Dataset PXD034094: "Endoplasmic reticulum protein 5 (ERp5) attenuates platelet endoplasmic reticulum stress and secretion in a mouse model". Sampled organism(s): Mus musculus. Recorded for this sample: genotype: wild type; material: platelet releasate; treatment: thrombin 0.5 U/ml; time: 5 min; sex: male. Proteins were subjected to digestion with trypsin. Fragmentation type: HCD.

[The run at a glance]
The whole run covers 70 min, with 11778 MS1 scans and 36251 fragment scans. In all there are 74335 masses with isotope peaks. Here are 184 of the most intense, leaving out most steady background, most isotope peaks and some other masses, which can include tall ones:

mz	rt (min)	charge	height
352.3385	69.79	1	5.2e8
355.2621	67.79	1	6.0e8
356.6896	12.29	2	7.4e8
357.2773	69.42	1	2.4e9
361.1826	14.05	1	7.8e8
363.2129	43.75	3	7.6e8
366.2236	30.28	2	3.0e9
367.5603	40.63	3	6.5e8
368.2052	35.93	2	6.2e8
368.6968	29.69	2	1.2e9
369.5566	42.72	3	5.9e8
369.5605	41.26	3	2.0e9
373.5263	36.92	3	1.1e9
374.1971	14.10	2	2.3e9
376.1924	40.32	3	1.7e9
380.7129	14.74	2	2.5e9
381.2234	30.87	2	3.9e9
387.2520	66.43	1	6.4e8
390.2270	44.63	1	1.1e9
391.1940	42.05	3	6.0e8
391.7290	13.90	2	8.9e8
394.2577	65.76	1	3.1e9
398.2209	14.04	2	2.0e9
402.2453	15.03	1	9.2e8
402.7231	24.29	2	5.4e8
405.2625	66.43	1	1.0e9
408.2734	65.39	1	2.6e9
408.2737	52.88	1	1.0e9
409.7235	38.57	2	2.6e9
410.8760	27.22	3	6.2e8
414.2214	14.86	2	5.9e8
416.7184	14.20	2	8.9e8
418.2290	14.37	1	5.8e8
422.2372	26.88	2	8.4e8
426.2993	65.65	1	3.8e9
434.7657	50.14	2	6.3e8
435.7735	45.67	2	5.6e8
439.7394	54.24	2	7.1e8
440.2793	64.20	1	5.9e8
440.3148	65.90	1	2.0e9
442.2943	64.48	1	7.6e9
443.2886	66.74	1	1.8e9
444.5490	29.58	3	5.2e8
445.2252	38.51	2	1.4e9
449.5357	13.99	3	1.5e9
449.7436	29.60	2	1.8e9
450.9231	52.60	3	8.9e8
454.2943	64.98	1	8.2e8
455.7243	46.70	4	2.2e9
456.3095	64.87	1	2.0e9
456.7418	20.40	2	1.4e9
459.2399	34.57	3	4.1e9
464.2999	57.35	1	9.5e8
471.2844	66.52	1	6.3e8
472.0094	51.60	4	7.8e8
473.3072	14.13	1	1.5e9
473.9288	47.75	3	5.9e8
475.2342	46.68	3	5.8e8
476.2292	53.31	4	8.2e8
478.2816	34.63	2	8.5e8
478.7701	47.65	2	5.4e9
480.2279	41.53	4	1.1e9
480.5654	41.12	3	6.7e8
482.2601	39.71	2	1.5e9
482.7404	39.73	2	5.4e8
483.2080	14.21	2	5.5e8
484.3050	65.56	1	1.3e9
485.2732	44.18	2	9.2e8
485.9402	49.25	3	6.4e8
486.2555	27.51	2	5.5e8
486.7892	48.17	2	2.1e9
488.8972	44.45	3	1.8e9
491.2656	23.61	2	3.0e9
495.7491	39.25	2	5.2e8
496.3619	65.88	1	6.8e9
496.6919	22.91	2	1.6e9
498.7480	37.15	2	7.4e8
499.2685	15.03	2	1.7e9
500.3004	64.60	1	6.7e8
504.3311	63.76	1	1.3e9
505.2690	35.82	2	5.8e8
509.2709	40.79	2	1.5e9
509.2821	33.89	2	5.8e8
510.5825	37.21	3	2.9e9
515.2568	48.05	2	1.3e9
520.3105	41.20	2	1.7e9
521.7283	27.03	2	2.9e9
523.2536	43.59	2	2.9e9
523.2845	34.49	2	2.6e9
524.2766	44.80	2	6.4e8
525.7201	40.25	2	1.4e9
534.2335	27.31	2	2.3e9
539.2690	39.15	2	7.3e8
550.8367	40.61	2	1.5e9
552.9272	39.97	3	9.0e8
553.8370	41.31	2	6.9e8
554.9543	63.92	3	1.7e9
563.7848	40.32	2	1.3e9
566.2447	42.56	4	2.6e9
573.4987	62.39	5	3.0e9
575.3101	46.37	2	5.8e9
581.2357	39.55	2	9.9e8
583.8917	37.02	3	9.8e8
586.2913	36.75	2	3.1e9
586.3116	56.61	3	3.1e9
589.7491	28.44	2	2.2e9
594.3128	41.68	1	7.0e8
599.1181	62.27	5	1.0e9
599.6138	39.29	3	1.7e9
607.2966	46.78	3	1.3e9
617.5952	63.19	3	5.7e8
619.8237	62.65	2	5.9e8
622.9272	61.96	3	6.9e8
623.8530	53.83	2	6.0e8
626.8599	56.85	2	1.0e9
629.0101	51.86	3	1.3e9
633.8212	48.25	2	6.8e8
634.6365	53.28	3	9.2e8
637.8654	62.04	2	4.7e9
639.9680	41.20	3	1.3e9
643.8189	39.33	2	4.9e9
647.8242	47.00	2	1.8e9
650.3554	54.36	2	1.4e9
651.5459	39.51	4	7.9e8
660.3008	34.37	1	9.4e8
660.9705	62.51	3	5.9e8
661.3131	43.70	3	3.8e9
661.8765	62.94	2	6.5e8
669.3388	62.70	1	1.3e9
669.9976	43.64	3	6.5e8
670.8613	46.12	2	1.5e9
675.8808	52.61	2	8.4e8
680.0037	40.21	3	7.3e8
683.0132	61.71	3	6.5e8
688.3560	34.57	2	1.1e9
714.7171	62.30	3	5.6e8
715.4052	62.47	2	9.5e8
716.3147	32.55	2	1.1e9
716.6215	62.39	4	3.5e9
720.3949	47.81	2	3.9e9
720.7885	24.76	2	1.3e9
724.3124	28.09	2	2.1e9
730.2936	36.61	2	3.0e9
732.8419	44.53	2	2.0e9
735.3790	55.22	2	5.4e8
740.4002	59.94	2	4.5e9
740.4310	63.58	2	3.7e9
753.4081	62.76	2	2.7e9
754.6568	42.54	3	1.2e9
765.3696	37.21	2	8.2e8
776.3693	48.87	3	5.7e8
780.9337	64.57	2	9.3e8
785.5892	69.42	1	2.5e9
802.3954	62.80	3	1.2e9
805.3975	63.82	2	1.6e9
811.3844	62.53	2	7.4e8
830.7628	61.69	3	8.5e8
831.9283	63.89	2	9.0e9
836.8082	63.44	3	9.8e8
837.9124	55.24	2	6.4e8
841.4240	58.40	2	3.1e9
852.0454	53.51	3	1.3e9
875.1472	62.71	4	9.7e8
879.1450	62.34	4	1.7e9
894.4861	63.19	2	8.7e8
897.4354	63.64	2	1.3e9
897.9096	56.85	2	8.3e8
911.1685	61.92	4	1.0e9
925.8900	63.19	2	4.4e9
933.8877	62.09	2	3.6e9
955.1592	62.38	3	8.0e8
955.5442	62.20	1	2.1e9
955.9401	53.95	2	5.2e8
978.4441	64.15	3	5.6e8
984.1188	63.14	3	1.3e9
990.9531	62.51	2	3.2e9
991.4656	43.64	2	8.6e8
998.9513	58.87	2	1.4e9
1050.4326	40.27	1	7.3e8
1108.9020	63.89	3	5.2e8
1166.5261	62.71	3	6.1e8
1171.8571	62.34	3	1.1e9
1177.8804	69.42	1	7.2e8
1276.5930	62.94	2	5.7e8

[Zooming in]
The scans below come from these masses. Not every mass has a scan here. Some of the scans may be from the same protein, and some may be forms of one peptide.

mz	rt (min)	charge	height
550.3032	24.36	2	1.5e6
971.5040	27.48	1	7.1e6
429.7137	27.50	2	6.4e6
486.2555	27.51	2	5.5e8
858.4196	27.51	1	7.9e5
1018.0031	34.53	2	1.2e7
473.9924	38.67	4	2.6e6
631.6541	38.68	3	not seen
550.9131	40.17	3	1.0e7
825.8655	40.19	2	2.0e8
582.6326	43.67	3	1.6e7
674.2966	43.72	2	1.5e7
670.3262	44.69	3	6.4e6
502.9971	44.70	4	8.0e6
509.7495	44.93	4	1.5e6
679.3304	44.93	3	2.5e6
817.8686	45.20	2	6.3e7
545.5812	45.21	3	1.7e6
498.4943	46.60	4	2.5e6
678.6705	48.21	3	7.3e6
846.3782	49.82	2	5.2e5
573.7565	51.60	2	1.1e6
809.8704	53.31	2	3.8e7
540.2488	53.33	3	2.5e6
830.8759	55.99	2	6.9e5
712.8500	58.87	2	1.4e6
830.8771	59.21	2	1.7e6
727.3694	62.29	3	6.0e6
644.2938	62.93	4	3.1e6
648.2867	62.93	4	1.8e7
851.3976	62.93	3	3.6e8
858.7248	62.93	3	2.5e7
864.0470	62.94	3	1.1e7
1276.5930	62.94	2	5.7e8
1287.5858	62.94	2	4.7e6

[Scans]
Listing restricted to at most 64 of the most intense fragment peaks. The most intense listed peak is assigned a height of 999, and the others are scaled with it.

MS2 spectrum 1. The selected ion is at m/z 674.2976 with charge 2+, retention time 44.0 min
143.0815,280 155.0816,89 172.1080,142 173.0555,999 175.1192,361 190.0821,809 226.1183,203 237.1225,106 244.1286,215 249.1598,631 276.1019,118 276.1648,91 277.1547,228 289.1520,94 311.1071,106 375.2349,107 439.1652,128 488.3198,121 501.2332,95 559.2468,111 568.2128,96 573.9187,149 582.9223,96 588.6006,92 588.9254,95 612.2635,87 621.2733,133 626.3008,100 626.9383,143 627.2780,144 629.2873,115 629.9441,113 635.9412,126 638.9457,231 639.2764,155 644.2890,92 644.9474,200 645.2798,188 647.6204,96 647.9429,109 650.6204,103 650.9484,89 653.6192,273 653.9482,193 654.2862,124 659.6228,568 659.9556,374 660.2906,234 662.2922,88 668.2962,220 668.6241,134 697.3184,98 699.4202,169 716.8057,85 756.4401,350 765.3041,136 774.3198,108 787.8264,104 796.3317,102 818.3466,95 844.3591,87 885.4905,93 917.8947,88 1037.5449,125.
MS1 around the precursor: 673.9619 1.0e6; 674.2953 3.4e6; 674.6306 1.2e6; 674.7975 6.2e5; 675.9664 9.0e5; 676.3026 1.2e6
Sequence: YLGAEYM[Oxidation]QSVGN
Est. probability: 75%
Other candidates: something else 25%
From: Serotransferrin (Tf, Q921I1), if the peptide is right
Fragment annotation:
mz,ion
173.06,y_2-NH3+
190.08,y_2+
226.12,SVG-H2O internal
244.13,SVG internal
249.16,a_2+
277.15,b_2+
289.15,y_3+
439.17,YM[Oxidation]Q internal
697.32,b_6+
796.33,y_7-H2O+
844.36,b_7+

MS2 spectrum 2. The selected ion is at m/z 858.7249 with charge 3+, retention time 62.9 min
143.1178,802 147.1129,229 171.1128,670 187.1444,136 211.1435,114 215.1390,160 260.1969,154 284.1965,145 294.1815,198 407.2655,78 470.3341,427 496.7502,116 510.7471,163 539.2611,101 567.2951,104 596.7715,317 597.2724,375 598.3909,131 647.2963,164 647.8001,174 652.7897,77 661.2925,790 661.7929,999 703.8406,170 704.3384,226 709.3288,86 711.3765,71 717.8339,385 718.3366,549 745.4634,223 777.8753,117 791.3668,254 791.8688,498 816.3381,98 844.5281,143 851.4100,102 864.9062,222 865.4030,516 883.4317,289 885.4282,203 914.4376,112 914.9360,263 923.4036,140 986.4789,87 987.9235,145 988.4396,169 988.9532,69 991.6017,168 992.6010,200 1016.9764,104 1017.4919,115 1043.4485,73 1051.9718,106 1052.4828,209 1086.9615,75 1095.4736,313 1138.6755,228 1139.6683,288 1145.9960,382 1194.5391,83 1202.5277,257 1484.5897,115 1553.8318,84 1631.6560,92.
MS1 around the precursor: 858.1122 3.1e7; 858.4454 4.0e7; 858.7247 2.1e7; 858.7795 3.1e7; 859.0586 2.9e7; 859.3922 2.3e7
Sequence: AVLTSQETLFGGSDC[Carbamidomethyl]TGNFC[Carbamidomethyl]LFK and a sodium ion in place of a proton (+21.982 Da), position not fixed by the fragments
Est. probability: 90%
Other candidates: -
From: Serotransferrin (Tf, Q921I1)
Fragment annotation:
mz,ion
143.12,a_2+
147.11,y_1+
171.11,b_2+
284.20,b_3+
294.18,y_2+
407.27,y_3+
567.30,y_4+
711.38,b_7-H2O+
816.34,y_14++
885.43,y_7+
923.40,y_16++
986.48,y_8+
987.92,y_17++
1043.45,y_18-NH3++
1086.96,y_19-NH3++
1095.47,y_19++
1146.00,y_20++
1202.53,y_21++
1484.59,y_13+
1631.66,y_14+

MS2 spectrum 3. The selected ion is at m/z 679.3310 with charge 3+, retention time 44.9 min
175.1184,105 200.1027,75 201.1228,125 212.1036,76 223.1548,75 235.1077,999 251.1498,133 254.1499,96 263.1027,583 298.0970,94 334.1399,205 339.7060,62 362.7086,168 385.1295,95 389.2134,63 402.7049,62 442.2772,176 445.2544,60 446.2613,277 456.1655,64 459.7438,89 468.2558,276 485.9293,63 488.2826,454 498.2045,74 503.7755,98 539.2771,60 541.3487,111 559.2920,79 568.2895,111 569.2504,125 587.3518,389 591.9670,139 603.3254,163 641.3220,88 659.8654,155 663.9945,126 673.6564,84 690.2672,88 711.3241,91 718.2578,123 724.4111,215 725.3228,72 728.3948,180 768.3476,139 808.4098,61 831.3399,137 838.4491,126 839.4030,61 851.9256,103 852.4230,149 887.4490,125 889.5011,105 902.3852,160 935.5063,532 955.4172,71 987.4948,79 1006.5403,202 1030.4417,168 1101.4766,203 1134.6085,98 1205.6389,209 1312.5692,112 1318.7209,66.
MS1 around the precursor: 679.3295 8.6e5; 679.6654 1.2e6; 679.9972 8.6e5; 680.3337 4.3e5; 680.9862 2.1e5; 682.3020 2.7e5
Sequence: DFASC[Carbamidomethyl]HLAQAPNHVVVS[Formyl]R
Est. probability: 85%
Other candidates: something else 15%
From: Serotransferrin (Tf, Q921I1)
Fragment annotation:
mz,ion
175.12,y_1+
200.10,AQ internal
212.10,PN internal
223.15,HL-CO internal
235.11,a_2+
251.15,HL internal
263.10,b_2+
298.10,C[Carbamidomethyl]H internal
334.14,b_3+
362.71,y_6++
385.13,SC[Carbamidomethyl]H internal
389.21,y_3+
456.17,ASC[Carbamidomethyl]H internal
459.74,y_8-NH3++
468.26,y_8++
488.28,y_4+
503.78,y_9++
559.29,y_10-NH3++
568.29,y_15+++
587.35,y_5+
591.97,y_16+++
603.33,y_11++
659.87,y_12++
673.66,precursor-NH3+++
690.27,a_6+
718.26,b_6+
724.41,y_6+
725.32,b_13++
728.39,y_13++
808.41,y_14++
831.34,b_7+
838.45,y_7+
851.93,y_15++
852.42,y_15++ isotope
887.45,y_16++
902.39,b_8+
935.51,y_8+
1006.54,y_9+
1030.44,b_9+
1101.48,b_10+
1134.61,y_10+
1205.64,y_11+
1312.57,b_12+
1318.72,y_12+

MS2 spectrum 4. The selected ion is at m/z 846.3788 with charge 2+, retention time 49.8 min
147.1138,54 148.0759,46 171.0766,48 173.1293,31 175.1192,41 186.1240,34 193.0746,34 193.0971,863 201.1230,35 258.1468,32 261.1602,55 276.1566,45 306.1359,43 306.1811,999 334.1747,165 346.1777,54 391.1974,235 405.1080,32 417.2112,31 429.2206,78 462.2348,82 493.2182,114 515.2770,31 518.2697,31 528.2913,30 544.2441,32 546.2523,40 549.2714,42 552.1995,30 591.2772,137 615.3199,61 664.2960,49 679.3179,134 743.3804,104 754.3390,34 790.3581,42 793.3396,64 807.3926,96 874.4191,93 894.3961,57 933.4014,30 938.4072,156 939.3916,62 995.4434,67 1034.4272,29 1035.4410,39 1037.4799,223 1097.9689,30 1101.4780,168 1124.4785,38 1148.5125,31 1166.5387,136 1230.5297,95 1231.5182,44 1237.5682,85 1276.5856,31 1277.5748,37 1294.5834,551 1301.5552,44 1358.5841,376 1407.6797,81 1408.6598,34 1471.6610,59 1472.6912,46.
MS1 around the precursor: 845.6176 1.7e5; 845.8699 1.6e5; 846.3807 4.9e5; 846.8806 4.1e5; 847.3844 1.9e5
Sequence: [Carbamidomethyl]-YLGAEYMQSVGNM[Oxidation]R
Est. probability: 85%
Other candidates: something else 15%
From: Serotransferrin (Tf, Q921I1)
Fragment annotation:
mz,ion
175.12,y_1+
193.10,a_1+
306.18,a_2+
334.17,b_2+
391.20,b_3+
429.22,y_4-CH4SO+
462.23,b_4+
493.22,y_4+
528.29,y_5-CH4SO+
591.28,b_5+
615.32,y_6-CH4SO+
679.32,y_6+
743.38,y_7-CH4SO+
754.34,b_6+
790.36,y_7-NH3+
874.42,y_8-CH4SO+
938.41,y_8+
1037.48,y_9-CH4SO+
1101.48,y_9+
1230.53,y_10+
1237.57,y_11-CH4SO+
1294.58,y_12-CH4SO+
1301.56,y_11+
1358.58,y_12+
1471.66,y_13+

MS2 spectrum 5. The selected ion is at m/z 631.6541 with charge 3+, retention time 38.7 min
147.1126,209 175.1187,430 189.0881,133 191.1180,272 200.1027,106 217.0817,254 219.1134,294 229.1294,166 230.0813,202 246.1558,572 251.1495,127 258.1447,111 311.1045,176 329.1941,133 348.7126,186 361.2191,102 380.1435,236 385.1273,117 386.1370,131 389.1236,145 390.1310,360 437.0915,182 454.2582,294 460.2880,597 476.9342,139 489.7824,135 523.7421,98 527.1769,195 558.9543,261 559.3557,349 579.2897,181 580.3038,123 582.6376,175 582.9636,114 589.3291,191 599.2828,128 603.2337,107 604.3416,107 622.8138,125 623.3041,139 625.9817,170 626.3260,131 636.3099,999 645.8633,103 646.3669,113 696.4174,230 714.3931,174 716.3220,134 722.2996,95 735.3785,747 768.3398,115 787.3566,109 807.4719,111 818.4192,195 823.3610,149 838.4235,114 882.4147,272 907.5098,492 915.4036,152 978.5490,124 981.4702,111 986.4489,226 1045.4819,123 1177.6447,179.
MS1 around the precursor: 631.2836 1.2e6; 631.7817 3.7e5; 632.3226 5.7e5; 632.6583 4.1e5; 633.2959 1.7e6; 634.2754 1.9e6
Sequence: FASC[Carbamidomethyl]HLAQAPNHVVVSR
Est. probability: 99%
Other candidates: -
From: Serotransferrin (Tf, Q921I1)
Fragment annotation:
mz,ion
175.12,y_1+
191.12,a_2+
219.11,b_2+
348.71,y_6++
361.22,y_3+
385.13,SC[Carbamidomethyl]H internal
454.26,y_8++
460.29,y_4+
489.78,y_9++
558.95,y_15+++
559.36,y_5+
582.64,y_16+++
589.33,y_11++
599.28,b_11++
603.23,b_5+
625.98,precursor-NH3+++
645.86,y_12++
646.37,PNHVVV internal
696.42,y_6+
714.39,y_13++
716.32,b_6+
787.36,b_7+
907.51,y_8+
915.40,b_8+
978.55,y_9+
986.45,b_9+
1177.64,y_11+

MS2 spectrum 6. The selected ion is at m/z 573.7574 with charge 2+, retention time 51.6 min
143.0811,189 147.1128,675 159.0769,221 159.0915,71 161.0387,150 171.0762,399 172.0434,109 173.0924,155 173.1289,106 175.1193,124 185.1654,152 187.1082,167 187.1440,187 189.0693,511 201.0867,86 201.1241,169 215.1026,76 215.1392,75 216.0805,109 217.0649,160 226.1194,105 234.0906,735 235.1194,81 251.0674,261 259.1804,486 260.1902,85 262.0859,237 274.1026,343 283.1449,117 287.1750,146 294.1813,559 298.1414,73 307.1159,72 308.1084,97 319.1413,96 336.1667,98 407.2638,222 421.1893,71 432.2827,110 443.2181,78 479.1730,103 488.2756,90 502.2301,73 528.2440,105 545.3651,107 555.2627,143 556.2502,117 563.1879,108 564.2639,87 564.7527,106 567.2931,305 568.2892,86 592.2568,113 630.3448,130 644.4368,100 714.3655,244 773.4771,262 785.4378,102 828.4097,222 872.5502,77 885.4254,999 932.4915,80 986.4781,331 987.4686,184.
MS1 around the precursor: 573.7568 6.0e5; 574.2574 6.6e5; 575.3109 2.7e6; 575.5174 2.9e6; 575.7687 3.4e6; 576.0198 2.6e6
Against scan 2, the neutral mass is about 1427.65 Da lighter. The peaks in common include scan 2's y_1+, y_2+, y_3+, y_4+, y_7+ and y_8+.
Sequence: C[Carbamidomethyl]TGNFC[Carbamidomethyl]LFK
Est. probability: 99%
Other candidates: -
From: Serotransferrin (Tf, Q921I1)
Fragment annotation:
mz,ion
147.11,y_1+
234.09,a_2+
262.09,b_2+
294.18,y_2+
319.14,GNF internal
407.26,y_3+
421.19,FC[Carbamidomethyl]L internal
443.22,y_7++
479.17,GNFC[Carbamidomethyl] internal
563.19,b_5-NH3+
564.75,precursor-H2O++
567.29,y_4+
714.37,y_5+
828.41,y_6+
885.43,y_7+
986.48,y_8+

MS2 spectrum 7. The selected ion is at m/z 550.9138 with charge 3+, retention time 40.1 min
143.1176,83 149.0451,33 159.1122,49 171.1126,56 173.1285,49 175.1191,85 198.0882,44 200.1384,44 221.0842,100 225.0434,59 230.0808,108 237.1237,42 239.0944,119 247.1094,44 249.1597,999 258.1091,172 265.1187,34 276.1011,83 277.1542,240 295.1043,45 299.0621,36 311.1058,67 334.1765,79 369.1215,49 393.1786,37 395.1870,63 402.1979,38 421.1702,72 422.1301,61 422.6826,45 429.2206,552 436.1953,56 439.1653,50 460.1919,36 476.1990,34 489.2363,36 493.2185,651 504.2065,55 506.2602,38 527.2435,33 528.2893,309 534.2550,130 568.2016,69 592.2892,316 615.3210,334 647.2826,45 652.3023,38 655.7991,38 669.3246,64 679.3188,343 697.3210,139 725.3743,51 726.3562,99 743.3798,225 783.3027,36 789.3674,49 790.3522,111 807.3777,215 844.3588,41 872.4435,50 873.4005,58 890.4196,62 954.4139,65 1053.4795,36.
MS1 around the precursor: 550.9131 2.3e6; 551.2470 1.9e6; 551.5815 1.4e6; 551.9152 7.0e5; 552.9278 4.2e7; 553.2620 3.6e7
Compared with scan 4, this peptide measures about 41.02 Da lighter. Recurring here: scan 4's y_1+, y_4+ and y_6+.
Sequence: YLGAEYM[Oxidation]QSVGNM[Oxidation]R
Est. probability: 99%
Other candidates: -
From: Serotransferrin (Tf, Q921I1)
Fragment annotation:
mz,ion
143.12,LG-CO internal
171.11,LG internal
175.12,y_1+
247.11,y_4++
249.16,a_2+
258.11,GAE internal
276.10,M[Oxidation]Q internal
277.15,b_2+
311.11,YM[Oxidation] internal
334.18,b_3+
395.19,y_7-H2O++
421.17,GAEY internal
429.22,y_4-CH4SO+
436.20,y_3+
439.17,YM[Oxidation]Q internal
493.22,y_4+
506.26,a_5+
528.29,y_5-CH4SO+
534.26,b_5+
592.29,y_5+
615.32,y_6-CH4SO+
669.32,a_6+
679.32,y_6+
697.32,b_6+
743.38,y_7-CH4SO+
789.37,y_7-H2O+
790.35,y_7-NH3+
807.38,y_7+
844.36,b_7+
890.42,y_8-CH4SO+
954.41,y_8+
1053.48,y_9-CH4SO+

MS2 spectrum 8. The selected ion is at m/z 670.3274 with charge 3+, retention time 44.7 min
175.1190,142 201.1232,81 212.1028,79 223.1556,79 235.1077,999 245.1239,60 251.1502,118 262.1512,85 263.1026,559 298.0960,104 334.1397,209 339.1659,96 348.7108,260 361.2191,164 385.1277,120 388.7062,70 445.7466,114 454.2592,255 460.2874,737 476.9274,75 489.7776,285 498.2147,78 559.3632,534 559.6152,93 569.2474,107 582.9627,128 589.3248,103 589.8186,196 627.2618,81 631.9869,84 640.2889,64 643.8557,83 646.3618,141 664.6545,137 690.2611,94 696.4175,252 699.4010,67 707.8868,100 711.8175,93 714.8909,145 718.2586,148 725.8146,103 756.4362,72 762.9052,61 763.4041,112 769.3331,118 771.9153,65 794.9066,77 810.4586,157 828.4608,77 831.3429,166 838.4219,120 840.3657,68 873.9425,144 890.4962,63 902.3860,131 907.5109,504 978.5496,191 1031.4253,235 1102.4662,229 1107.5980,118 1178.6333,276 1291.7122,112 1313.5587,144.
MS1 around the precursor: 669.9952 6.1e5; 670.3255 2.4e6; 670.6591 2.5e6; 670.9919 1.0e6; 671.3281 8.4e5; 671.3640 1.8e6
Against scan 3, the neutral mass is about 27.01 Da lighter. Recurring here: that scan's b_2+, b_3+, b_6+, b_7+, b_8+ and y_1+. Shifted by that mass, divided by the ion's charge: scan 3's y_10+ to 1107.60, y_11+ to 1178.63, y_11++ to 589.82, y_12+ to 1291.71, y_12++ to 646.36.
Sequence: DFASC[Carbamidomethyl]HLAQ[Deamidated]APNHVVVSR
Est. probability: 99%
Other candidates: -
From: Serotransferrin (Tf, Q921I1)
Fragment annotation:
mz,ion
175.12,y_1+
212.10,PN internal
223.16,HL-CO internal
235.11,a_2+
245.12,y_2-NH3+
251.15,HL internal
262.15,y_2+
263.10,b_2+
298.10,C[Carbamidomethyl]H internal
334.14,b_3+
348.71,y_6++
361.22,y_3+
385.13,SC[Carbamidomethyl]H internal
445.75,y_8-NH3++
454.26,y_8++
460.29,y_4+
489.78,y_9++
498.21,SC[Carbamidomethyl]HL internal
559.36,y_5+
582.96,y_16+++
589.82,y_11++
631.99,y_17+++
646.36,y_12++
664.65,precursor-NH3+++
696.42,y_6+
714.89,y_13++
718.26,b_6+
725.81,b_13++
794.91,y_14++
810.46,y_7+
831.34,b_7+
838.42,y_15++
873.94,y_16++
902.39,b_8+
907.51,y_8+
978.55,y_9+
1031.43,b_9+
1102.47,b_10+
1107.60,y_10+
1178.63,y_11+
1291.71,y_12+
1313.56,b_12+

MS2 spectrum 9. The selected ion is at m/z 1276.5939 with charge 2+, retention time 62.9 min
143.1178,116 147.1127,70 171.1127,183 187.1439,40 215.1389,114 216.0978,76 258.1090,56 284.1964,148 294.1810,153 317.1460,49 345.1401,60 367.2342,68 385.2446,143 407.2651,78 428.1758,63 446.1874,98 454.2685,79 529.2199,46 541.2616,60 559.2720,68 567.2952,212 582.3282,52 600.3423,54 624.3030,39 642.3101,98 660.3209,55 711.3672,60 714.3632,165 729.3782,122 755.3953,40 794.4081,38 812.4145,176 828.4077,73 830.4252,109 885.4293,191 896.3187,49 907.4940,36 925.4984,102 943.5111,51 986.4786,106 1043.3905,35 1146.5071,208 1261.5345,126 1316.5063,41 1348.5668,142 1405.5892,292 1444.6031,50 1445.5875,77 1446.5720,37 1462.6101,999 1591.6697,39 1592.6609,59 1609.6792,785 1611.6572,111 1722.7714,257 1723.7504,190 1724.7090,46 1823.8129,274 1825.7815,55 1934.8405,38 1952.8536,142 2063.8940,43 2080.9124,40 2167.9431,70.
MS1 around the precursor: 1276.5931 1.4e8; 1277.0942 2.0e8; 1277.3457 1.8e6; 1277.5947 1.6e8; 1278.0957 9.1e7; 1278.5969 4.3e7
Relative to scan 2, this peptide measures about 21.98 Da lighter. The peaks in common include scan 2's b_2+, b_3+, y_1+, y_2+, y_3+, y_4+, y_7+ and y_8+. Moved by the same mass: scan 2's y_13+ to 1462.61, y_14+ to 1609.68.
Sequence: AVLTSQETLFGGSDC[Carbamidomethyl]TGNFC[Carbamidomethyl]LFK
Est. probability: 99%
Other candidates: -
From: Serotransferrin (Tf, Q921I1)
Fragment annotation:
mz,ion
143.12,a_2+
147.11,y_1+
171.11,b_2+
187.14,LT-CO internal
215.14,LT internal
216.10,SQ internal
258.11,QE internal
284.20,b_3+
294.18,y_2+
317.15,TSQ internal
345.14,SQE internal
367.23,b_4-H2O+
385.24,b_4+
407.27,y_3+
446.19,TSQE internal
454.27,b_5-H2O+
567.30,y_4+
582.33,b_6-H2O+
711.37,b_7-H2O+
714.36,y_5+
729.38,b_7+
812.41,b_8-H2O+
828.41,y_6+
830.43,b_8+
885.43,y_7+
925.50,b_9-H2O+
943.51,b_9+
986.48,y_8+
1146.51,y_9+
1261.53,y_10+
1348.57,y_11+
1405.59,y_12+
1444.60,y_13-H2O+
1445.59,y_13-NH3+
1462.61,y_13+
1591.67,y_14-H2O+
1592.66,y_14-NH3+
1609.68,y_14+
1722.77,y_15+
1823.81,y_16+
1934.84,y_17-H2O+
1952.85,y_17+
2063.89,y_18-NH3+
2080.91,y_18+
2167.94,y_19+

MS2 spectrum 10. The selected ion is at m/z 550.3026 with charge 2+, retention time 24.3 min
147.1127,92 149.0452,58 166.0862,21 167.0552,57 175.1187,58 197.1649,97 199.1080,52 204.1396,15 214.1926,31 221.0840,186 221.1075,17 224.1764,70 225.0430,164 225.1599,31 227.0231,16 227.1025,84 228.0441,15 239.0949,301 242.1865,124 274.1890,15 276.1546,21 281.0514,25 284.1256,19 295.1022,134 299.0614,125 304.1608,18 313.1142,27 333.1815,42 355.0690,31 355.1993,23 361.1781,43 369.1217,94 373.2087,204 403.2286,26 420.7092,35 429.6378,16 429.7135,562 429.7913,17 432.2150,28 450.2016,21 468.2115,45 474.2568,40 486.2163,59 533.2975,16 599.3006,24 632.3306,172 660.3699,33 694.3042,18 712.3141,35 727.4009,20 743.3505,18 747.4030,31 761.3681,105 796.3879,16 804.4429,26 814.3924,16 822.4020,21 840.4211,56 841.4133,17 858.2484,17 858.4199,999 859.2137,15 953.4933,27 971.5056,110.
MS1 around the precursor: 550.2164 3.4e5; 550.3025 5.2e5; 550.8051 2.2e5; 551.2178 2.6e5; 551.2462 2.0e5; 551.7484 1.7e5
Sequence: KLPEGTTPEK
Est. probability: 99%
Other candidates: -
From: Serotransferrin (Tf, Q921I1)
Fragment annotation:
mz,ion
147.11,y_1+
199.11,TP internal
214.19,a_2+
224.18,b_2-H2O+
225.16,b_2-NH3+
227.10,PE internal
242.19,b_2+
276.15,y_2+
284.13,PEG internal
355.20,y_3-H2O+
373.21,y_3+
420.71,y_8-H2O++
429.71,y_8++
474.26,y_4+
486.22,PEGTT internal
632.33,y_6+
727.40,b_7+
743.35,y_7-H2O+
761.37,y_7+
858.42,y_8+
953.49,b_9+
971.51,y_9+

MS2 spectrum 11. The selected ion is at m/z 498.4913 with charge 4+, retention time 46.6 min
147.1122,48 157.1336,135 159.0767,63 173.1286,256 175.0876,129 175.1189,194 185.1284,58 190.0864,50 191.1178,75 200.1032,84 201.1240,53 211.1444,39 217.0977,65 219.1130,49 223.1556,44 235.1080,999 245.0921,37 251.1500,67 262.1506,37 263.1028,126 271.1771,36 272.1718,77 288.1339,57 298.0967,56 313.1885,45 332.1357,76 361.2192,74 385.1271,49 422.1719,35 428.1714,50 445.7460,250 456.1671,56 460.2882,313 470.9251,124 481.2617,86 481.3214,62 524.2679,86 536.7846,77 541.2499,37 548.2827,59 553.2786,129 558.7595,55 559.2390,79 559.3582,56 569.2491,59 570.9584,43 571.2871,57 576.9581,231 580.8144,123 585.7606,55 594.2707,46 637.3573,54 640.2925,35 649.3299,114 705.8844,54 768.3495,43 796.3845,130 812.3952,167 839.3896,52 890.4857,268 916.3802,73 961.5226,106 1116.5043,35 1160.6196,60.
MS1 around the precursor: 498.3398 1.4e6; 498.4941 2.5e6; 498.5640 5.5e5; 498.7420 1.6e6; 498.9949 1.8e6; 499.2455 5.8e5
Sequence: DFASC[Carbamidomethyl]HLAQAPN[Ammonia-loss]HVVVSR
Est. probability: 40%
Other candidates: something else 60%
From: Serotransferrin (Tf, Q921I1), if the peptide is right
Fragment annotation:
mz,ion
157.13,LA-CO internal
159.08,AS internal
175.12,y_1+
185.13,LA internal
191.12,FA-CO internal
200.10,AQ internal
219.11,FA internal
223.16,HL-CO internal
235.11,a_2+
245.09,b_2-H2O+
251.15,HL internal
262.15,y_2+
263.10,b_2+
271.18,y_5-H2O++
298.10,C[Carbamidomethyl]H internal
313.19,LAQ internal
332.14,PN[Ammonia-loss]H internal
361.22,y_3+
385.13,SC[Carbamidomethyl]H internal
445.75,y_8++
456.17,ASC[Carbamidomethyl]H internal
460.29,y_4+
470.93,y_13+++
481.26,y_9++
524.27,y_14+++
536.78,y_10-NH3++
553.28,y_15+++
559.36,y_5+
576.96,y_16+++
580.81,y_11++
637.36,y_12++
705.88,y_13++
890.49,y_8+
961.52,y_9+
1160.62,y_11+

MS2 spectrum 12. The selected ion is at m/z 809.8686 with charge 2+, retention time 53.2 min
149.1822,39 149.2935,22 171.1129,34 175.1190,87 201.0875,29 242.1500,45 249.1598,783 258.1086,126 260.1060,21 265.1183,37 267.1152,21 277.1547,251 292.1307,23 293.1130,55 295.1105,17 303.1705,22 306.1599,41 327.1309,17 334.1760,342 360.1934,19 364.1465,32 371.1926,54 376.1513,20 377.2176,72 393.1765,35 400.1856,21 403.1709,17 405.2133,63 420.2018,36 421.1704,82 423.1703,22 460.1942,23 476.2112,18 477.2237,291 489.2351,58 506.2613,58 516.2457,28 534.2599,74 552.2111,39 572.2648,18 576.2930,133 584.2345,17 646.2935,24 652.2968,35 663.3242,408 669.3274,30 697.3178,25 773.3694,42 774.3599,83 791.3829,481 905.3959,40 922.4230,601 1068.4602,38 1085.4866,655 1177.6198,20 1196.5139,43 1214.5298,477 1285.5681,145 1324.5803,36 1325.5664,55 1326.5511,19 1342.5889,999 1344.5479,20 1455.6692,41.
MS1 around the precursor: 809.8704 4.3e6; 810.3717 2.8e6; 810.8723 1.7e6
Against scan 7, the neutral mass is about 32.00 Da lighter. Recurring here: scan 7's b_2+, b_3+, b_5+, b_6+ and y_1+. Moved by the same mass: that scan's y_8+ to 922.42.
Sequence: YLGAEYMQSVGNMR
Est. probability: 99%
Other candidates: -
From: Serotransferrin (Tf, Q921I1)
Fragment annotation:
mz,ion
171.11,LG internal
175.12,y_1+
201.09,AE internal
242.15,LGA internal
249.16,a_2+
258.11,GAE internal
260.11,MQ internal
265.12,EY-CO internal
267.12,YM-CO internal
277.15,b_2+
293.11,EY internal
295.11,YM internal
306.16,y_2+
334.18,b_3+
371.19,LGAE internal
377.22,a_4+
405.21,b_4+
420.20,y_3+
421.17,GAEY internal
423.17,YMQ internal
460.19,y_4-NH3+
477.22,y_4+
506.26,a_5+
516.25,b_5-H2O+
534.26,b_5+
552.21,EYMQ internal
576.29,y_5+
646.29,y_6-NH3+
663.32,y_6+
669.33,a_6+
697.32,b_6+
773.37,y_7-H2O+
774.36,y_7-NH3+
791.38,y_7+
905.40,y_8-NH3+
922.42,y_8+
1068.46,y_9-NH3+
1085.49,y_9+
1196.51,y_10-H2O+
1214.53,y_10+
1285.57,y_11+
1324.58,y_12-H2O+
1325.57,y_12-NH3+
1342.59,y_12+
1455.67,y_13+

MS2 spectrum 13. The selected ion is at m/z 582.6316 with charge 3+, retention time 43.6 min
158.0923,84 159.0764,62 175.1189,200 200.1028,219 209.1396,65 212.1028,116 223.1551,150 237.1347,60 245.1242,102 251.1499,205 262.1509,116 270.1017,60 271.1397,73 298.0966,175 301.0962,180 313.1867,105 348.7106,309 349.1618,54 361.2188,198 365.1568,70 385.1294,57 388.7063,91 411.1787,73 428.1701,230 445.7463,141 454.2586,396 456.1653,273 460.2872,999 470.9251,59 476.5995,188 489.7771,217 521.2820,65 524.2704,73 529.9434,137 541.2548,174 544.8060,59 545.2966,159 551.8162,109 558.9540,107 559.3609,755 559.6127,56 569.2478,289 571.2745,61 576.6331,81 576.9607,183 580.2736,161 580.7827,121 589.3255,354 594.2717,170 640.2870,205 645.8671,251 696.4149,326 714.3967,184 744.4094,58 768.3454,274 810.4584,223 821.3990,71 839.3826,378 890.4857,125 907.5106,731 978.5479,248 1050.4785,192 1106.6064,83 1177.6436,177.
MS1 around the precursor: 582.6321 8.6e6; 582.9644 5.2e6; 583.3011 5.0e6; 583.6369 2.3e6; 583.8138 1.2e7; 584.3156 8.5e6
Against scan 5, the neutral mass is about 147.07 Da lighter. The peaks in common include scan 5's y_8++, y_9+, y_9++, y_11+, y_11++, y_12++, y_13++ and y_15+++. Shifted by that mass: scan 5's b_5+ to 456.17 (b_4+ here), b_6+ to 569.25 (b_5+ here), b_7+ to 640.29 (b_6+ here), b_8+ to 768.35 (b_7+ here), b_9+ to 839.38 (b_8+ here).
Sequence: ASC[Carbamidomethyl]HLAQAPNHVVVSR
Est. probability: 99%
Other candidates: -
From: Serotransferrin (Tf, Q921I1)
Fragment annotation:
mz,ion
158.09,y_1-NH3+
159.08,b_2+
175.12,y_1+
200.10,AQ internal
209.14,HV-CO internal
212.10,PN internal
223.16,HL-CO internal
237.13,HV internal
245.12,y_2-NH3+
251.15,HL internal
262.15,y_2+
270.10,C[Carbamidomethyl]H-CO internal
271.14,AQA internal
298.10,C[Carbamidomethyl]H internal
301.10,b_3-H2O+
313.19,LAQ internal
348.71,y_6++
349.16,PNH internal
361.22,y_3+
385.13,SC[Carbamidomethyl]H internal
411.18,C[Carbamidomethyl]HL internal
428.17,a_4+
445.75,y_8-NH3++
454.26,y_8++
456.17,b_4+
460.29,y_4+
476.60,y_13+++
489.78,y_9++
529.94,y_14+++
541.25,a_5+
544.81,y_10-H2O++
545.30,y_10-NH3++
558.95,y_15+++
559.36,y_5+
569.25,b_5+
576.63,precursor-H2O+++
576.96,precursor-NH3+++
589.33,y_11++
594.27,b_11++
640.29,b_6+
645.87,y_12++
696.41,y_6+
714.40,y_13++
768.35,b_7+
810.46,y_7+
839.38,b_8+
890.49,y_8-NH3+
907.51,y_8+
978.55,y_9+
1050.48,b_10+
1106.61,y_10+
1177.64,y_11+

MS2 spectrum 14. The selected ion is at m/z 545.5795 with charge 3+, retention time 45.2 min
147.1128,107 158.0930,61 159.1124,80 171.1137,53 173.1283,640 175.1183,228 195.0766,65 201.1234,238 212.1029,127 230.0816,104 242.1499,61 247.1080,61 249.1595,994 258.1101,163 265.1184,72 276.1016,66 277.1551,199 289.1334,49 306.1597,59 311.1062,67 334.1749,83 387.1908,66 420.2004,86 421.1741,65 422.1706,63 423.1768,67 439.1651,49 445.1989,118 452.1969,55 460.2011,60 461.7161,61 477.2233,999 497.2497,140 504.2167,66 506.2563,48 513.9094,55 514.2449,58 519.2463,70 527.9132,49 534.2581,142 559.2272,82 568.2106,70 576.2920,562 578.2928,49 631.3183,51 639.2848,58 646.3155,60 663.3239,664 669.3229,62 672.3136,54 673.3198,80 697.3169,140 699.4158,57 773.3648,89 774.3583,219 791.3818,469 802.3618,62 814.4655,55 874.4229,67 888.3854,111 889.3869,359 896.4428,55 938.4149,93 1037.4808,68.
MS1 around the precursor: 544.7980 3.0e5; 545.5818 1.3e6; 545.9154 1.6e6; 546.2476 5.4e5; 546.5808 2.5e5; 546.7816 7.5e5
Relative to scan 7, the neutral mass is about 16.00 Da lighter. The peaks in common include scan 7's b_2+, b_3+, b_5+, b_6+ and y_1+. Moved by the same mass: that scan's y_3+ to 420.20, y_4+ to 477.22, y_5+ to 576.29, y_6+ to 663.32, y_7+ to 791.38.
Sequence: YLGAEYM[Oxidation]QSVGNMR
Est. probability: 99%
Other candidates: -
From: Serotransferrin (Tf, Q921I1)
Fragment annotation:
mz,ion
158.09,y_1-NH3+
171.11,LG internal
175.12,y_1+
242.15,LGA internal
249.16,a_2+
258.11,GAE internal
276.10,M[Oxidation]Q internal
277.16,b_2+
289.13,y_2-NH3+
306.16,y_2+
311.11,YM[Oxidation] internal
334.17,b_3+
387.19,y_7-H2O++
420.20,y_3+
421.17,GAEY internal
439.17,YM[Oxidation]Q internal
460.20,y_4-NH3+
477.22,y_4+
534.26,b_5+
568.21,EYM[Oxidation]Q internal
576.29,y_5+
663.32,y_6+
669.32,a_6+
697.32,b_6+
773.36,y_7-H2O+
774.36,y_7-NH3+
791.38,y_7+
874.42,y_8-CH4SO+
938.41,y_8+
1037.48,y_9-CH4SO+

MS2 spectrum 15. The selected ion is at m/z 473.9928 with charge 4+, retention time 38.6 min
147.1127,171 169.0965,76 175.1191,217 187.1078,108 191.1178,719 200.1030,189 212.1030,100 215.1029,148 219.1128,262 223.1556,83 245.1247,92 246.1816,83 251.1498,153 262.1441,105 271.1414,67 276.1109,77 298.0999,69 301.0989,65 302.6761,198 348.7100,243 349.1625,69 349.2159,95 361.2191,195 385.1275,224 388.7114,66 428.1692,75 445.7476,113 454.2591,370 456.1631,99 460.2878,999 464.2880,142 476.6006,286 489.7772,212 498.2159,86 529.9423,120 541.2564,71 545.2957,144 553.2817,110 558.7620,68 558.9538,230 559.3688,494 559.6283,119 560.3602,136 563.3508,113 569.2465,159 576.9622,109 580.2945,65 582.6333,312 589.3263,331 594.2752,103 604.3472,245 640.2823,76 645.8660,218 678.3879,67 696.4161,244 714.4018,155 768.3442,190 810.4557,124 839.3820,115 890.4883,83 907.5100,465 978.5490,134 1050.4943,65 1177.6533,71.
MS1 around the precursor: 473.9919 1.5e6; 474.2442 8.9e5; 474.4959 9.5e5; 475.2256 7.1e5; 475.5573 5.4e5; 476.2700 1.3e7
The same neutral mass as scan 5, in a different charge state and at about the same time. The peaks in common include that scan's y_9+, y_9++, y_11+, y_11++, y_12++, y_13++, y_15+++ and y_16+++.
Sequence: FASC[Carbamidomethyl]HLAQAPNHVVVSR
Est. probability: 99%
Other candidates: -
From: Serotransferrin (Tf, Q921I1)
Fragment annotation:
mz,ion
169.10,AP internal
175.12,y_1+
187.11,VS internal
191.12,a_2+
200.10,AQ internal
212.10,PN internal
219.11,b_2+
223.16,HL-CO internal
245.12,y_2-NH3+
251.15,HL internal
271.14,AQA internal
348.71,y_6++
349.16,PNH internal
361.22,y_3+
385.13,SC[Carbamidomethyl]H internal
445.75,y_8-NH3++
454.26,y_8++
456.16,ASC[Carbamidomethyl]H internal
460.29,y_4+
476.60,y_13+++
489.78,y_9++
498.22,SC[Carbamidomethyl]HL internal
529.94,y_14+++
545.30,y_10-NH3++
558.95,y_15+++
582.63,y_16+++
589.33,y_11++
645.87,y_12++
696.42,y_6+
714.40,y_13++
810.46,y_7+
890.49,y_8-NH3+
907.51,y_8+
978.55,y_9+
1177.65,y_11+

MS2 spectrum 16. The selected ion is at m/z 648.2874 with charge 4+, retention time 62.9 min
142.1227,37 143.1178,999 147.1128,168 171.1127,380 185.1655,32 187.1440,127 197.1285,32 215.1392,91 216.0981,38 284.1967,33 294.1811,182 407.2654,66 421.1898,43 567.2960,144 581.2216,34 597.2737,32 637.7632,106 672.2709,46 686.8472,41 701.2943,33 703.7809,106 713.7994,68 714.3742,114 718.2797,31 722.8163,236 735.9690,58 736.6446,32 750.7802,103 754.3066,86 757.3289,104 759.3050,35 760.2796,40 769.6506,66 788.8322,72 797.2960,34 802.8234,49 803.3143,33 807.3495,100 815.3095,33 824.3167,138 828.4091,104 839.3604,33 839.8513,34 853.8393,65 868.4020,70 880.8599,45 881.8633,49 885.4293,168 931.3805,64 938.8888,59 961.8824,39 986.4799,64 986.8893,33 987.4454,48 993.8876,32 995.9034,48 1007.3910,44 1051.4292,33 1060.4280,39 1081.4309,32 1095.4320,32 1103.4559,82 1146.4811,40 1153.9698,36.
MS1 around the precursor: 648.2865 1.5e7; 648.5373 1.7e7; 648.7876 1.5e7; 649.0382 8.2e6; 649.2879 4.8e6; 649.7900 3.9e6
Against scan 9, this peptide measures about 37.95 Da heavier. The peaks in common include scan 9's b_3+, y_1+, y_2+, y_3+, y_4+, y_6+, y_7+ and y_8+.
Sequence: AVLTSQETLFGGSDC[Carbamidomethyl]TGNFC[Carbamidomethyl]LFK + a calcium ion in place of two protons (+37.947 Da) (site open)
Est. probability: 90%
Other candidates: -
From: Serotransferrin (Tf, Q921I1)
Fragment annotation:
mz,ion
143.12,a_2+
147.11,y_1+
171.11,b_2+
187.14,LT-CO internal
197.13,LT-H2O internal
215.14,LT internal
216.10,SQ internal
284.20,b_3+
294.18,y_2+
407.27,y_3+
421.19,FC[Carbamidomethyl]L internal
567.30,y_4+
750.78,y_13++
815.31,y_14-H2O++
824.32,y_14++
828.41,y_6+
868.40,y_7-NH3+
880.86,y_15++
885.43,y_7+
931.38,y_16++
986.48,y_8+
986.89,y_17-H2O++
995.90,y_17++
1051.43,y_18-NH3++
1103.46,y_19++
1153.97,y_20++

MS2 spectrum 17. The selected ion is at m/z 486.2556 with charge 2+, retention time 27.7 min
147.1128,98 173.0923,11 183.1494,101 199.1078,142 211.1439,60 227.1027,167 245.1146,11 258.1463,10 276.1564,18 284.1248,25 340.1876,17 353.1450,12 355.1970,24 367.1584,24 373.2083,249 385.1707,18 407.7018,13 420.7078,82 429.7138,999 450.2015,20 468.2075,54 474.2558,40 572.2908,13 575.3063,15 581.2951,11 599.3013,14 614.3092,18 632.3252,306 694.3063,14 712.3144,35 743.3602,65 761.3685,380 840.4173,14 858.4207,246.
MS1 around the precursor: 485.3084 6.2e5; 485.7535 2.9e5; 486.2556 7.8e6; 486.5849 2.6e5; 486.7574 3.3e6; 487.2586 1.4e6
Compared with scan 10, the neutral mass is about 128.09 Da lighter. The peaks in common include that scan's y_1+, y_2+, y_3+, y_4+, y_6+, y_7+, y_8+ and y_8++. Shifted by that mass: scan 10's b_7+ to 599.30 (b_6+ here).
Sequence: LPEGTTPEK
Est. probability: 99%
Other candidates: -
From: Serotransferrin (Tf, Q921I1)
Fragment annotation:
mz,ion
147.11,y_1+
183.15,a_2+
199.11,TP internal
211.14,b_2+
227.10,PE internal
258.15,y_2-H2O+
276.16,y_2+
284.12,PEG internal
340.19,b_3+
355.20,y_3-H2O+
373.21,y_3+
385.17,PEGT internal
420.71,y_8-H2O++
429.71,y_8++
474.26,y_4+
575.31,y_5+
581.30,b_6-H2O+
599.30,b_6+
614.31,y_6-H2O+
632.33,y_6+
743.36,y_7-H2O+
761.37,y_7+
840.42,y_8-H2O+
858.42,y_8+

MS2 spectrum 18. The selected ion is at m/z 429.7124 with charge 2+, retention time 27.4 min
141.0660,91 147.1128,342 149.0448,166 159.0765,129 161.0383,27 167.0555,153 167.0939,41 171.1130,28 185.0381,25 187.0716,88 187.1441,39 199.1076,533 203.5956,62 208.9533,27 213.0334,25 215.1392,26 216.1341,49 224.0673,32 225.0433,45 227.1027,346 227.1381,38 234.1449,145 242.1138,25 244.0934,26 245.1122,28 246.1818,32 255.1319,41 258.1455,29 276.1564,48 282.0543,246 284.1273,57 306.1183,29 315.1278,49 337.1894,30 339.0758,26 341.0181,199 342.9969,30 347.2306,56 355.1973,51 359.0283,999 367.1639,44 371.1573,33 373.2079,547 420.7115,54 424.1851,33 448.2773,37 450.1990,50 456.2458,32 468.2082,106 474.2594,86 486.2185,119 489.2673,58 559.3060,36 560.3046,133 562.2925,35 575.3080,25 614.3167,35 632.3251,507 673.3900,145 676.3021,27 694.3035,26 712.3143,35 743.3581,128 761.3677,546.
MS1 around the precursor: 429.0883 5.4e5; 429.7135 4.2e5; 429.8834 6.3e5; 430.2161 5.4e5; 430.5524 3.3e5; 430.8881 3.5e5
Relative to scan 17, this peptide measures about 113.09 Da lighter. The two peak together, so the shorter may have broken off the longer in the ion source. The peaks in common include that scan's y_1+, y_2+, y_3+, y_4+, y_5+, y_6+ and y_7+. Shifted by that mass: that scan's b_3+ to 227.10 (b_2+ here), b_6+ to 486.22 (b_5+ here).
Sequence: PEGTTPEK
Est. probability: 99%
Other candidates: -
From: Serotransferrin (Tf, Q921I1)
Fragment annotation:
mz,ion
141.07,GT-H2O internal
147.11,y_1+
159.08,GT internal
187.07,EG internal
199.11,a_2+
227.10,b_2+
258.15,y_2-H2O+
276.16,y_2+
284.13,b_3+
355.20,y_3-H2O+
367.16,b_4-H2O+
373.21,y_3+
420.71,precursor-H2O++
456.25,y_4-H2O+
468.21,b_5-H2O+
474.26,y_4+
486.22,b_5+
575.31,y_5+
614.32,y_6-H2O+
632.33,y_6+
694.30,b_7-H2O+
712.31,b_7+
743.36,y_7-H2O+
761.37,y_7+

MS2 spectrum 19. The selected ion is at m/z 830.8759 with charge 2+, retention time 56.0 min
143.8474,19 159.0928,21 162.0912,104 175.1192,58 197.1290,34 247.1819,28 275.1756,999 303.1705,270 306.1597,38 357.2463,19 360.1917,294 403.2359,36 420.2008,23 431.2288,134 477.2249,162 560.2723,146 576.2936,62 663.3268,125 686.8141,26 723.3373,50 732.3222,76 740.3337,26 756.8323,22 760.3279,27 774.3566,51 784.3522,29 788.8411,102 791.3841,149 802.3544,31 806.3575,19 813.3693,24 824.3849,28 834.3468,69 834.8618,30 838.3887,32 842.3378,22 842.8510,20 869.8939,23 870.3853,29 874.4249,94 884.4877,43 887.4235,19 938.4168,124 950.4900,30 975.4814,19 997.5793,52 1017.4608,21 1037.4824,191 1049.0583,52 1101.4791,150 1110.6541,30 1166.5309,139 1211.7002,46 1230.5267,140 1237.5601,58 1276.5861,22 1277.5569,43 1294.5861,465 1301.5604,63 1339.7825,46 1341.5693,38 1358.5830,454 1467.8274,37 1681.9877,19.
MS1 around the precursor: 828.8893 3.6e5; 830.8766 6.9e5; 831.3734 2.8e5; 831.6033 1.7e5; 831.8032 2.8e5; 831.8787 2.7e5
Relative to scan 14, this peptide measures about 26.02 Da heavier. Shared peaks include that scan's y_1+, y_2+, y_3+, y_4+, y_5+, y_6+, y_7+ and y_8+. Moved by the same mass: that scan's b_2+ to 303.17, b_3+ to 360.19, b_5+ to 560.27, b_6+ to 723.34.
Sequence: [Delta:H(2)C(2)]-YLGAEYM[Oxidation]QSVGNMR
Est. probability: 85%
Other candidates: something else 15%
From: Serotransferrin (Tf, Q921I1)
Fragment annotation:
mz,ion
162.09,a_1+
175.12,y_1+
275.18,a_2+
303.17,b_2+
306.16,y_2+
360.19,b_3+
403.24,a_4+
420.20,y_3+
431.23,b_4+
477.22,y_4+
560.27,b_5+
576.29,y_5+
663.33,y_6+
723.34,b_6+
774.36,y_7-NH3+
791.38,y_7+
874.42,y_8-CH4SO+
938.42,y_8+
1037.48,y_9-CH4SO+
1101.48,y_9+
1166.53,y_10-CH4SO+
1230.53,y_10+
1237.56,y_11-CH4SO+
1294.59,y_12-CH4SO+
1301.56,y_11+
1341.57,y_12-NH3+
1358.58,y_12+

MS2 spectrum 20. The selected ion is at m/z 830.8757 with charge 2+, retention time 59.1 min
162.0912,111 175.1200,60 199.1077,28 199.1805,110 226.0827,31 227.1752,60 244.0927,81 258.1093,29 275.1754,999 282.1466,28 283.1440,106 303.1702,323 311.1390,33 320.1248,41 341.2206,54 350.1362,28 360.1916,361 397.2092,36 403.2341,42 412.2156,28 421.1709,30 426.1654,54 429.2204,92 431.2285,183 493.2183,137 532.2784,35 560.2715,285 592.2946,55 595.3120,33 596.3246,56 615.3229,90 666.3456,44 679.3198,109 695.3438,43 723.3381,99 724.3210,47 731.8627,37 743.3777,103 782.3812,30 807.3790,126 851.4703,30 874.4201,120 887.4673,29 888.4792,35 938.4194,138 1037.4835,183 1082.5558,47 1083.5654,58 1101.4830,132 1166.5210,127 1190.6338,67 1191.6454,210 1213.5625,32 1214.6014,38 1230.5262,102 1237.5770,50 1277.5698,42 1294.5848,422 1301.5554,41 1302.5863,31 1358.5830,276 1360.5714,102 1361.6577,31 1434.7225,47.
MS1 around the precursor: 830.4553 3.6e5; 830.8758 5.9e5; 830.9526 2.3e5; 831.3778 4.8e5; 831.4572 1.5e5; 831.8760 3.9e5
The same precursor as scan 19, but 3 min later. A modification may sit on another residue here, which would move the fragments between the two sites. The peaks in common include scan 19's b_5+, b_6+, y_1+, y_8+, y_9+, y_10+, y_11+ and y_12+.
Sequence: [Delta:H(2)C(2)]-YLGAEYMQSVGNM[Oxidation]R
Est. probability: 90%
Other candidates: -
From: Serotransferrin (Tf, Q921I1)
Fragment annotation:
mz,ion
162.09,a_1+
175.12,y_1+
258.11,GAE internal
275.18,a_2+
303.17,b_2+
360.19,b_3+
403.23,a_4+
421.17,GAEY internal
429.22,y_4-CH4SO+
431.23,b_4+
493.22,y_4+
532.28,a_5+
560.27,b_5+
615.32,y_6-CH4SO+
679.32,y_6+
695.34,a_6+
723.34,b_6+
743.38,y_7-CH4SO+
807.38,y_7+
874.42,y_8-CH4SO+
938.42,y_8+
1037.48,y_9-CH4SO+
1101.48,y_9+
1166.52,y_10-CH4SO+
1230.53,y_10+
1294.58,y_12-CH4SO+
1301.56,y_11+
1358.58,y_12+

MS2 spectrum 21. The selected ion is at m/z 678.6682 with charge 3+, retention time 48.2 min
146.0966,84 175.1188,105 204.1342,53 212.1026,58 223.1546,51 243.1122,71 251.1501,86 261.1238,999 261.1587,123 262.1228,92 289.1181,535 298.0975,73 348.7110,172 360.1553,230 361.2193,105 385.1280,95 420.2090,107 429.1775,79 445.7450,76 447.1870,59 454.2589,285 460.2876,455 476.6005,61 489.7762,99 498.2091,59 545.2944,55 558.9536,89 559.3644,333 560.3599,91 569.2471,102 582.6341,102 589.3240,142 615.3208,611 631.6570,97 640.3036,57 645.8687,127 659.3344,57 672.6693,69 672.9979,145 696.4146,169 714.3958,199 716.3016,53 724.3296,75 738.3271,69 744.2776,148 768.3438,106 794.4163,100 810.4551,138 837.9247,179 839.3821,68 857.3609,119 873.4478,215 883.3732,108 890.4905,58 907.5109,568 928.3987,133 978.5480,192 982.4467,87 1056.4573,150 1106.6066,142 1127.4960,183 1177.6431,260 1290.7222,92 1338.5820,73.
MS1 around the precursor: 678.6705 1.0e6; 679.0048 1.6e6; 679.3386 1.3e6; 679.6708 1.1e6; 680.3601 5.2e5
Compared with scan 8, this peptide measures about 25.02 Da heavier. Shared peaks include that scan's y_4+, y_6+, y_6++, y_7+, y_8+, y_8++, y_9+ and y_9++. Moved by the same mass, divided by the ion's charge: that scan's b_9+ to 1056.46, b_10+ to 1127.50, b_12+ to 1338.58, b_13++ to 738.33.
Sequence: [Delta:H(2)C(2)]-DFASC[Carbamidomethyl]HLAQAPNHVVVSR
Est. probability: 85%
Other candidates: something else 15%
From: Serotransferrin (Tf, Q921I1)
Fragment annotation:
mz,ion
175.12,y_1+
212.10,PN internal
223.15,HL-CO internal
251.15,HL internal
261.12,a_2+
289.12,b_2+
298.10,C[Carbamidomethyl]H internal
348.71,y_6++
360.16,b_3+
361.22,y_3+
385.13,SC[Carbamidomethyl]H internal
445.75,y_8-NH3++
447.19,b_4+
454.26,y_8++
460.29,y_4+
489.78,y_9++
498.21,SC[Carbamidomethyl]HL internal
545.29,y_10-NH3++
558.95,y_15+++
582.63,y_16+++
589.32,y_11++
631.66,y_17+++
645.87,y_12++
672.67,precursor-H2O+++
673.00,precursor-NH3+++
696.41,y_6+
714.40,y_13++
738.33,b_13++
744.28,b_6+
794.42,y_14++
810.46,y_7+
837.92,y_15++
857.36,b_7+
873.45,y_16++
890.49,y_8-NH3+
907.51,y_8+
928.40,b_8+
978.55,y_9+
1056.46,b_9+
1106.61,y_10+
1127.50,b_10+
1177.64,y_11+
1290.72,y_12+
1338.58,b_12+

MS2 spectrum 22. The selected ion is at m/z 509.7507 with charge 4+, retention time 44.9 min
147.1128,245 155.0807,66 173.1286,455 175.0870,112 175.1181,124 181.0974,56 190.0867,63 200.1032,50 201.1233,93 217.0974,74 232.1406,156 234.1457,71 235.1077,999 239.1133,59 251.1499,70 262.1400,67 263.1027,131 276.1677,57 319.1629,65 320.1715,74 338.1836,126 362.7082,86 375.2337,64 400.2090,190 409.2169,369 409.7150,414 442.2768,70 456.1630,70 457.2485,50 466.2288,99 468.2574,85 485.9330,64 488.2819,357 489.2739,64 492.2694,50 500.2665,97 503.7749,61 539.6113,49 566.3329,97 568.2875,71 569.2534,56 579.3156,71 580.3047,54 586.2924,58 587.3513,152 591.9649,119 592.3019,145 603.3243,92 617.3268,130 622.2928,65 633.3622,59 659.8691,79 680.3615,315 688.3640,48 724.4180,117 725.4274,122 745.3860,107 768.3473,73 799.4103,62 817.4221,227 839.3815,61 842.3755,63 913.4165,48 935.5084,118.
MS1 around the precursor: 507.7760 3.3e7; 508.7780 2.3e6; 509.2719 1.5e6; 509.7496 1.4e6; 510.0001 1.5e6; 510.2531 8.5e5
Same neutral mass as scan 3, at another charge and at about the same time. Recurring here: that scan's y_6++, y_8+, y_8++, y_9++, y_11++, y_12++, y_15+++ and y_16+++.
Sequence: DFASC[Carbamidomethyl]HLAQAPNHVVVS[Formyl]R
Est. probability: 85%
Other candidates: something else 15%
From: Serotransferrin (Tf, Q921I1)
Fragment annotation:
mz,ion
175.12,y_1+
235.11,a_2+
263.10,b_2+
362.71,y_6++
456.16,ASC[Carbamidomethyl]H internal
468.26,y_8++
485.93,y_13+++
488.28,y_4+
503.77,y_9++
568.29,y_15+++
587.35,y_5+
591.96,y_16+++
592.30,y_16+++ isotope
603.32,y_11++
659.87,y_12++
724.42,y_6+
799.41,y_14-H2O++
935.51,y_8+

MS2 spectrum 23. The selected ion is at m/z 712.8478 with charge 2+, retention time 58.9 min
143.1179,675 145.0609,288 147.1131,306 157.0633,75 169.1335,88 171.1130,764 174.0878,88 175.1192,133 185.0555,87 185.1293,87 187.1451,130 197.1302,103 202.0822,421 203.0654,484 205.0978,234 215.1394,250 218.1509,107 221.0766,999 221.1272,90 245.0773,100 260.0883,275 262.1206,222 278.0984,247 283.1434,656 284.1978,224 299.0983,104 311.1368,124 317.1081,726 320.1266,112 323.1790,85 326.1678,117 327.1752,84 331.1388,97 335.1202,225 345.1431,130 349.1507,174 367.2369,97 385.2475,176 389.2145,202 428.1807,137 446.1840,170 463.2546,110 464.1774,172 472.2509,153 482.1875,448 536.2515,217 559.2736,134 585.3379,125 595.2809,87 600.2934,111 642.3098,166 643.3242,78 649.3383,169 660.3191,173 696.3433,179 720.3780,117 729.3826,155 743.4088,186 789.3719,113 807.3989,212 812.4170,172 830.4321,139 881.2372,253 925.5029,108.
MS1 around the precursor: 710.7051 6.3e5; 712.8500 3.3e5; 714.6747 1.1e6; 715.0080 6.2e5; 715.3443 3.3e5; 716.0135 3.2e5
Compared with scan 9, this peptide measures about 1127.49 Da lighter. The peaks in common include scan 9's b_2+, b_3+, b_4+, b_7+ and b_8+. Shifted by that mass: that scan's y_11+ to 221.08 (y_2+ here), y_12+ to 278.10 (y_3+ here), y_13+ to 335.12 (y_4+ here), y_14+ to 482.19 (y_5+ here), y_15+ to 595.28 (y_6+ here).
Sequence: AVLTSQETLFGGSD
Est. probability: 99%
Other candidates: -
From: Serotransferrin (Tf, Q921I1)
Fragment annotation:
mz,ion
143.12,a_2+
145.06,GS internal
171.11,b_2+
187.15,LT-CO internal
197.13,LT-H2O internal
202.08,GGS internal
203.07,y_2-H2O+
205.10,FG internal
215.14,LT internal
221.08,y_2+
260.09,y_3-H2O+
262.12,FGG internal
278.10,y_3+
284.20,b_3+
317.11,y_4-H2O+
335.12,y_4+
345.14,SQE internal
349.15,FGGS internal
367.24,b_4-H2O+
385.25,b_4+
464.18,y_5-H2O+
482.19,y_5+
595.28,y_6+
729.38,b_7+
812.42,b_8-H2O+
830.43,b_8+
925.50,b_9-H2O+

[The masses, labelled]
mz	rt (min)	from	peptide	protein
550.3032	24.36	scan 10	KLPEGTTPEK	Tf
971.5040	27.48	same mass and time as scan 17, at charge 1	LPEGTTPEK	Tf
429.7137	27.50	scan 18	PEGTTPEK	Tf
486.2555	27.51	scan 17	LPEGTTPEK	Tf
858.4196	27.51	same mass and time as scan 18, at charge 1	PEGTTPEK	Tf
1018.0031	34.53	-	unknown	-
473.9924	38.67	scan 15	FASC[Carbamidomethyl]HLAQAPNHVVVSR	Tf
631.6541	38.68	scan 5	FASC[Carbamidomethyl]HLAQAPNHVVVSR	Tf
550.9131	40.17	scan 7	YLGAEYM[Oxidation]QSVGNM[Oxidation]R	Tf
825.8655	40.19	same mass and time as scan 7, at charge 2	YLGAEYM[Oxidation]QSVGNM[Oxidation]R	Tf
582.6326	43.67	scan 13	ASC[Carbamidomethyl]HLAQAPNHVVVSR	Tf
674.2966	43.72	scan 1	YLGAEYM[Oxidation]QSVGN (uncertain)	Tf, if the peptide is right
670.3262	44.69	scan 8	DFASC[Carbamidomethyl]HLAQ[Deamidated]APNHVVVSR	Tf
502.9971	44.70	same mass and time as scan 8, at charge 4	DFASC[Carbamidomethyl]HLAQ[Deamidated]APNHVVVSR	Tf
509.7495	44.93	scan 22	DFASC[Carbamidomethyl]HLAQAPNHVVVS[Formyl]R	Tf
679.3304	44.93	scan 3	DFASC[Carbamidomethyl]HLAQAPNHVVVS[Formyl]R	Tf
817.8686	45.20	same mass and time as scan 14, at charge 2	YLGAEYM[Oxidation]QSVGNMR	Tf
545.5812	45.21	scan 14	YLGAEYM[Oxidation]QSVGNMR	Tf
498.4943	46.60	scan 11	DFASC[Carbamidomethyl]HLAQAPN[Ammonia-loss]HVVVSR (only a guess)	Tf, if the peptide is right
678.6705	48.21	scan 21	[Delta:H(2)C(2)]-DFASC[Carbamidomethyl]HLAQAPNHVVVSR	Tf
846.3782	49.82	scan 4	[Carbamidomethyl]-YLGAEYMQSVGNM[Oxidation]R	Tf
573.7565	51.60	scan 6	C[Carbamidomethyl]TGNFC[Carbamidomethyl]LFK	Tf
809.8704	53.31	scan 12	YLGAEYMQSVGNMR	Tf
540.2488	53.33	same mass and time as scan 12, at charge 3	YLGAEYMQSVGNMR	Tf
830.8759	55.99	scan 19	[Delta:H(2)C(2)]-YLGAEYM[Oxidation]QSVGNMR	Tf
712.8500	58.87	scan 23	AVLTSQETLFGGSD	Tf
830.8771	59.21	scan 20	[Delta:H(2)C(2)]-YLGAEYMQSVGNM[Oxidation]R	Tf
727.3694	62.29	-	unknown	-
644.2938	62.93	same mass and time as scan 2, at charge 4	AVLTSQETLFGGSDC[Carbamidomethyl]TGNFC[Carbamidomethyl]LFK with a sodium ion in place of a proton (+21.982 Da); the site is not settled	Tf
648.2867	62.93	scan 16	AVLTSQETLFGGSDC[Carbamidomethyl]TGNFC[Carbamidomethyl]LFK with a calcium ion in place of two protons (+37.947 Da); the site is not settled	Tf
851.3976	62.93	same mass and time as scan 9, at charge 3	AVLTSQETLFGGSDC[Carbamidomethyl]TGNFC[Carbamidomethyl]LFK	Tf
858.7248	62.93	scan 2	AVLTSQETLFGGSDC[Carbamidomethyl]TGNFC[Carbamidomethyl]LFK, carrying a sodium ion in place of a proton (+21.982 Da) at an undetermined site	Tf
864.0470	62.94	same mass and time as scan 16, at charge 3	AVLTSQETLFGGSDC[Carbamidomethyl]TGNFC[Carbamidomethyl]LFK, carrying a calcium ion in place of two protons (+37.947 Da) at an undetermined site	Tf
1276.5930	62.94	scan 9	AVLTSQETLFGGSDC[Carbamidomethyl]TGNFC[Carbamidomethyl]LFK	Tf
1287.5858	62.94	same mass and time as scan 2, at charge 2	AVLTSQETLFGGSDC[Carbamidomethyl]TGNFC[Carbamidomethyl]LFK with a sodium ion in place of a proton (+21.982 Da); the site is not settled	Tf

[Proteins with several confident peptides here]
- Scans 2, 3, 4, 5, 6, 7, 8, 9, 10, 12, 13, 14, 15, 16, 17, 18, 19, 20, 21, 22 and 23: 10 peptides of Serotransferrin (Tf, Q921I1). These scans cover residues 593-610, 619-641 and 658-681 of its 697 residues. Scans 1 and 11 may belong here too.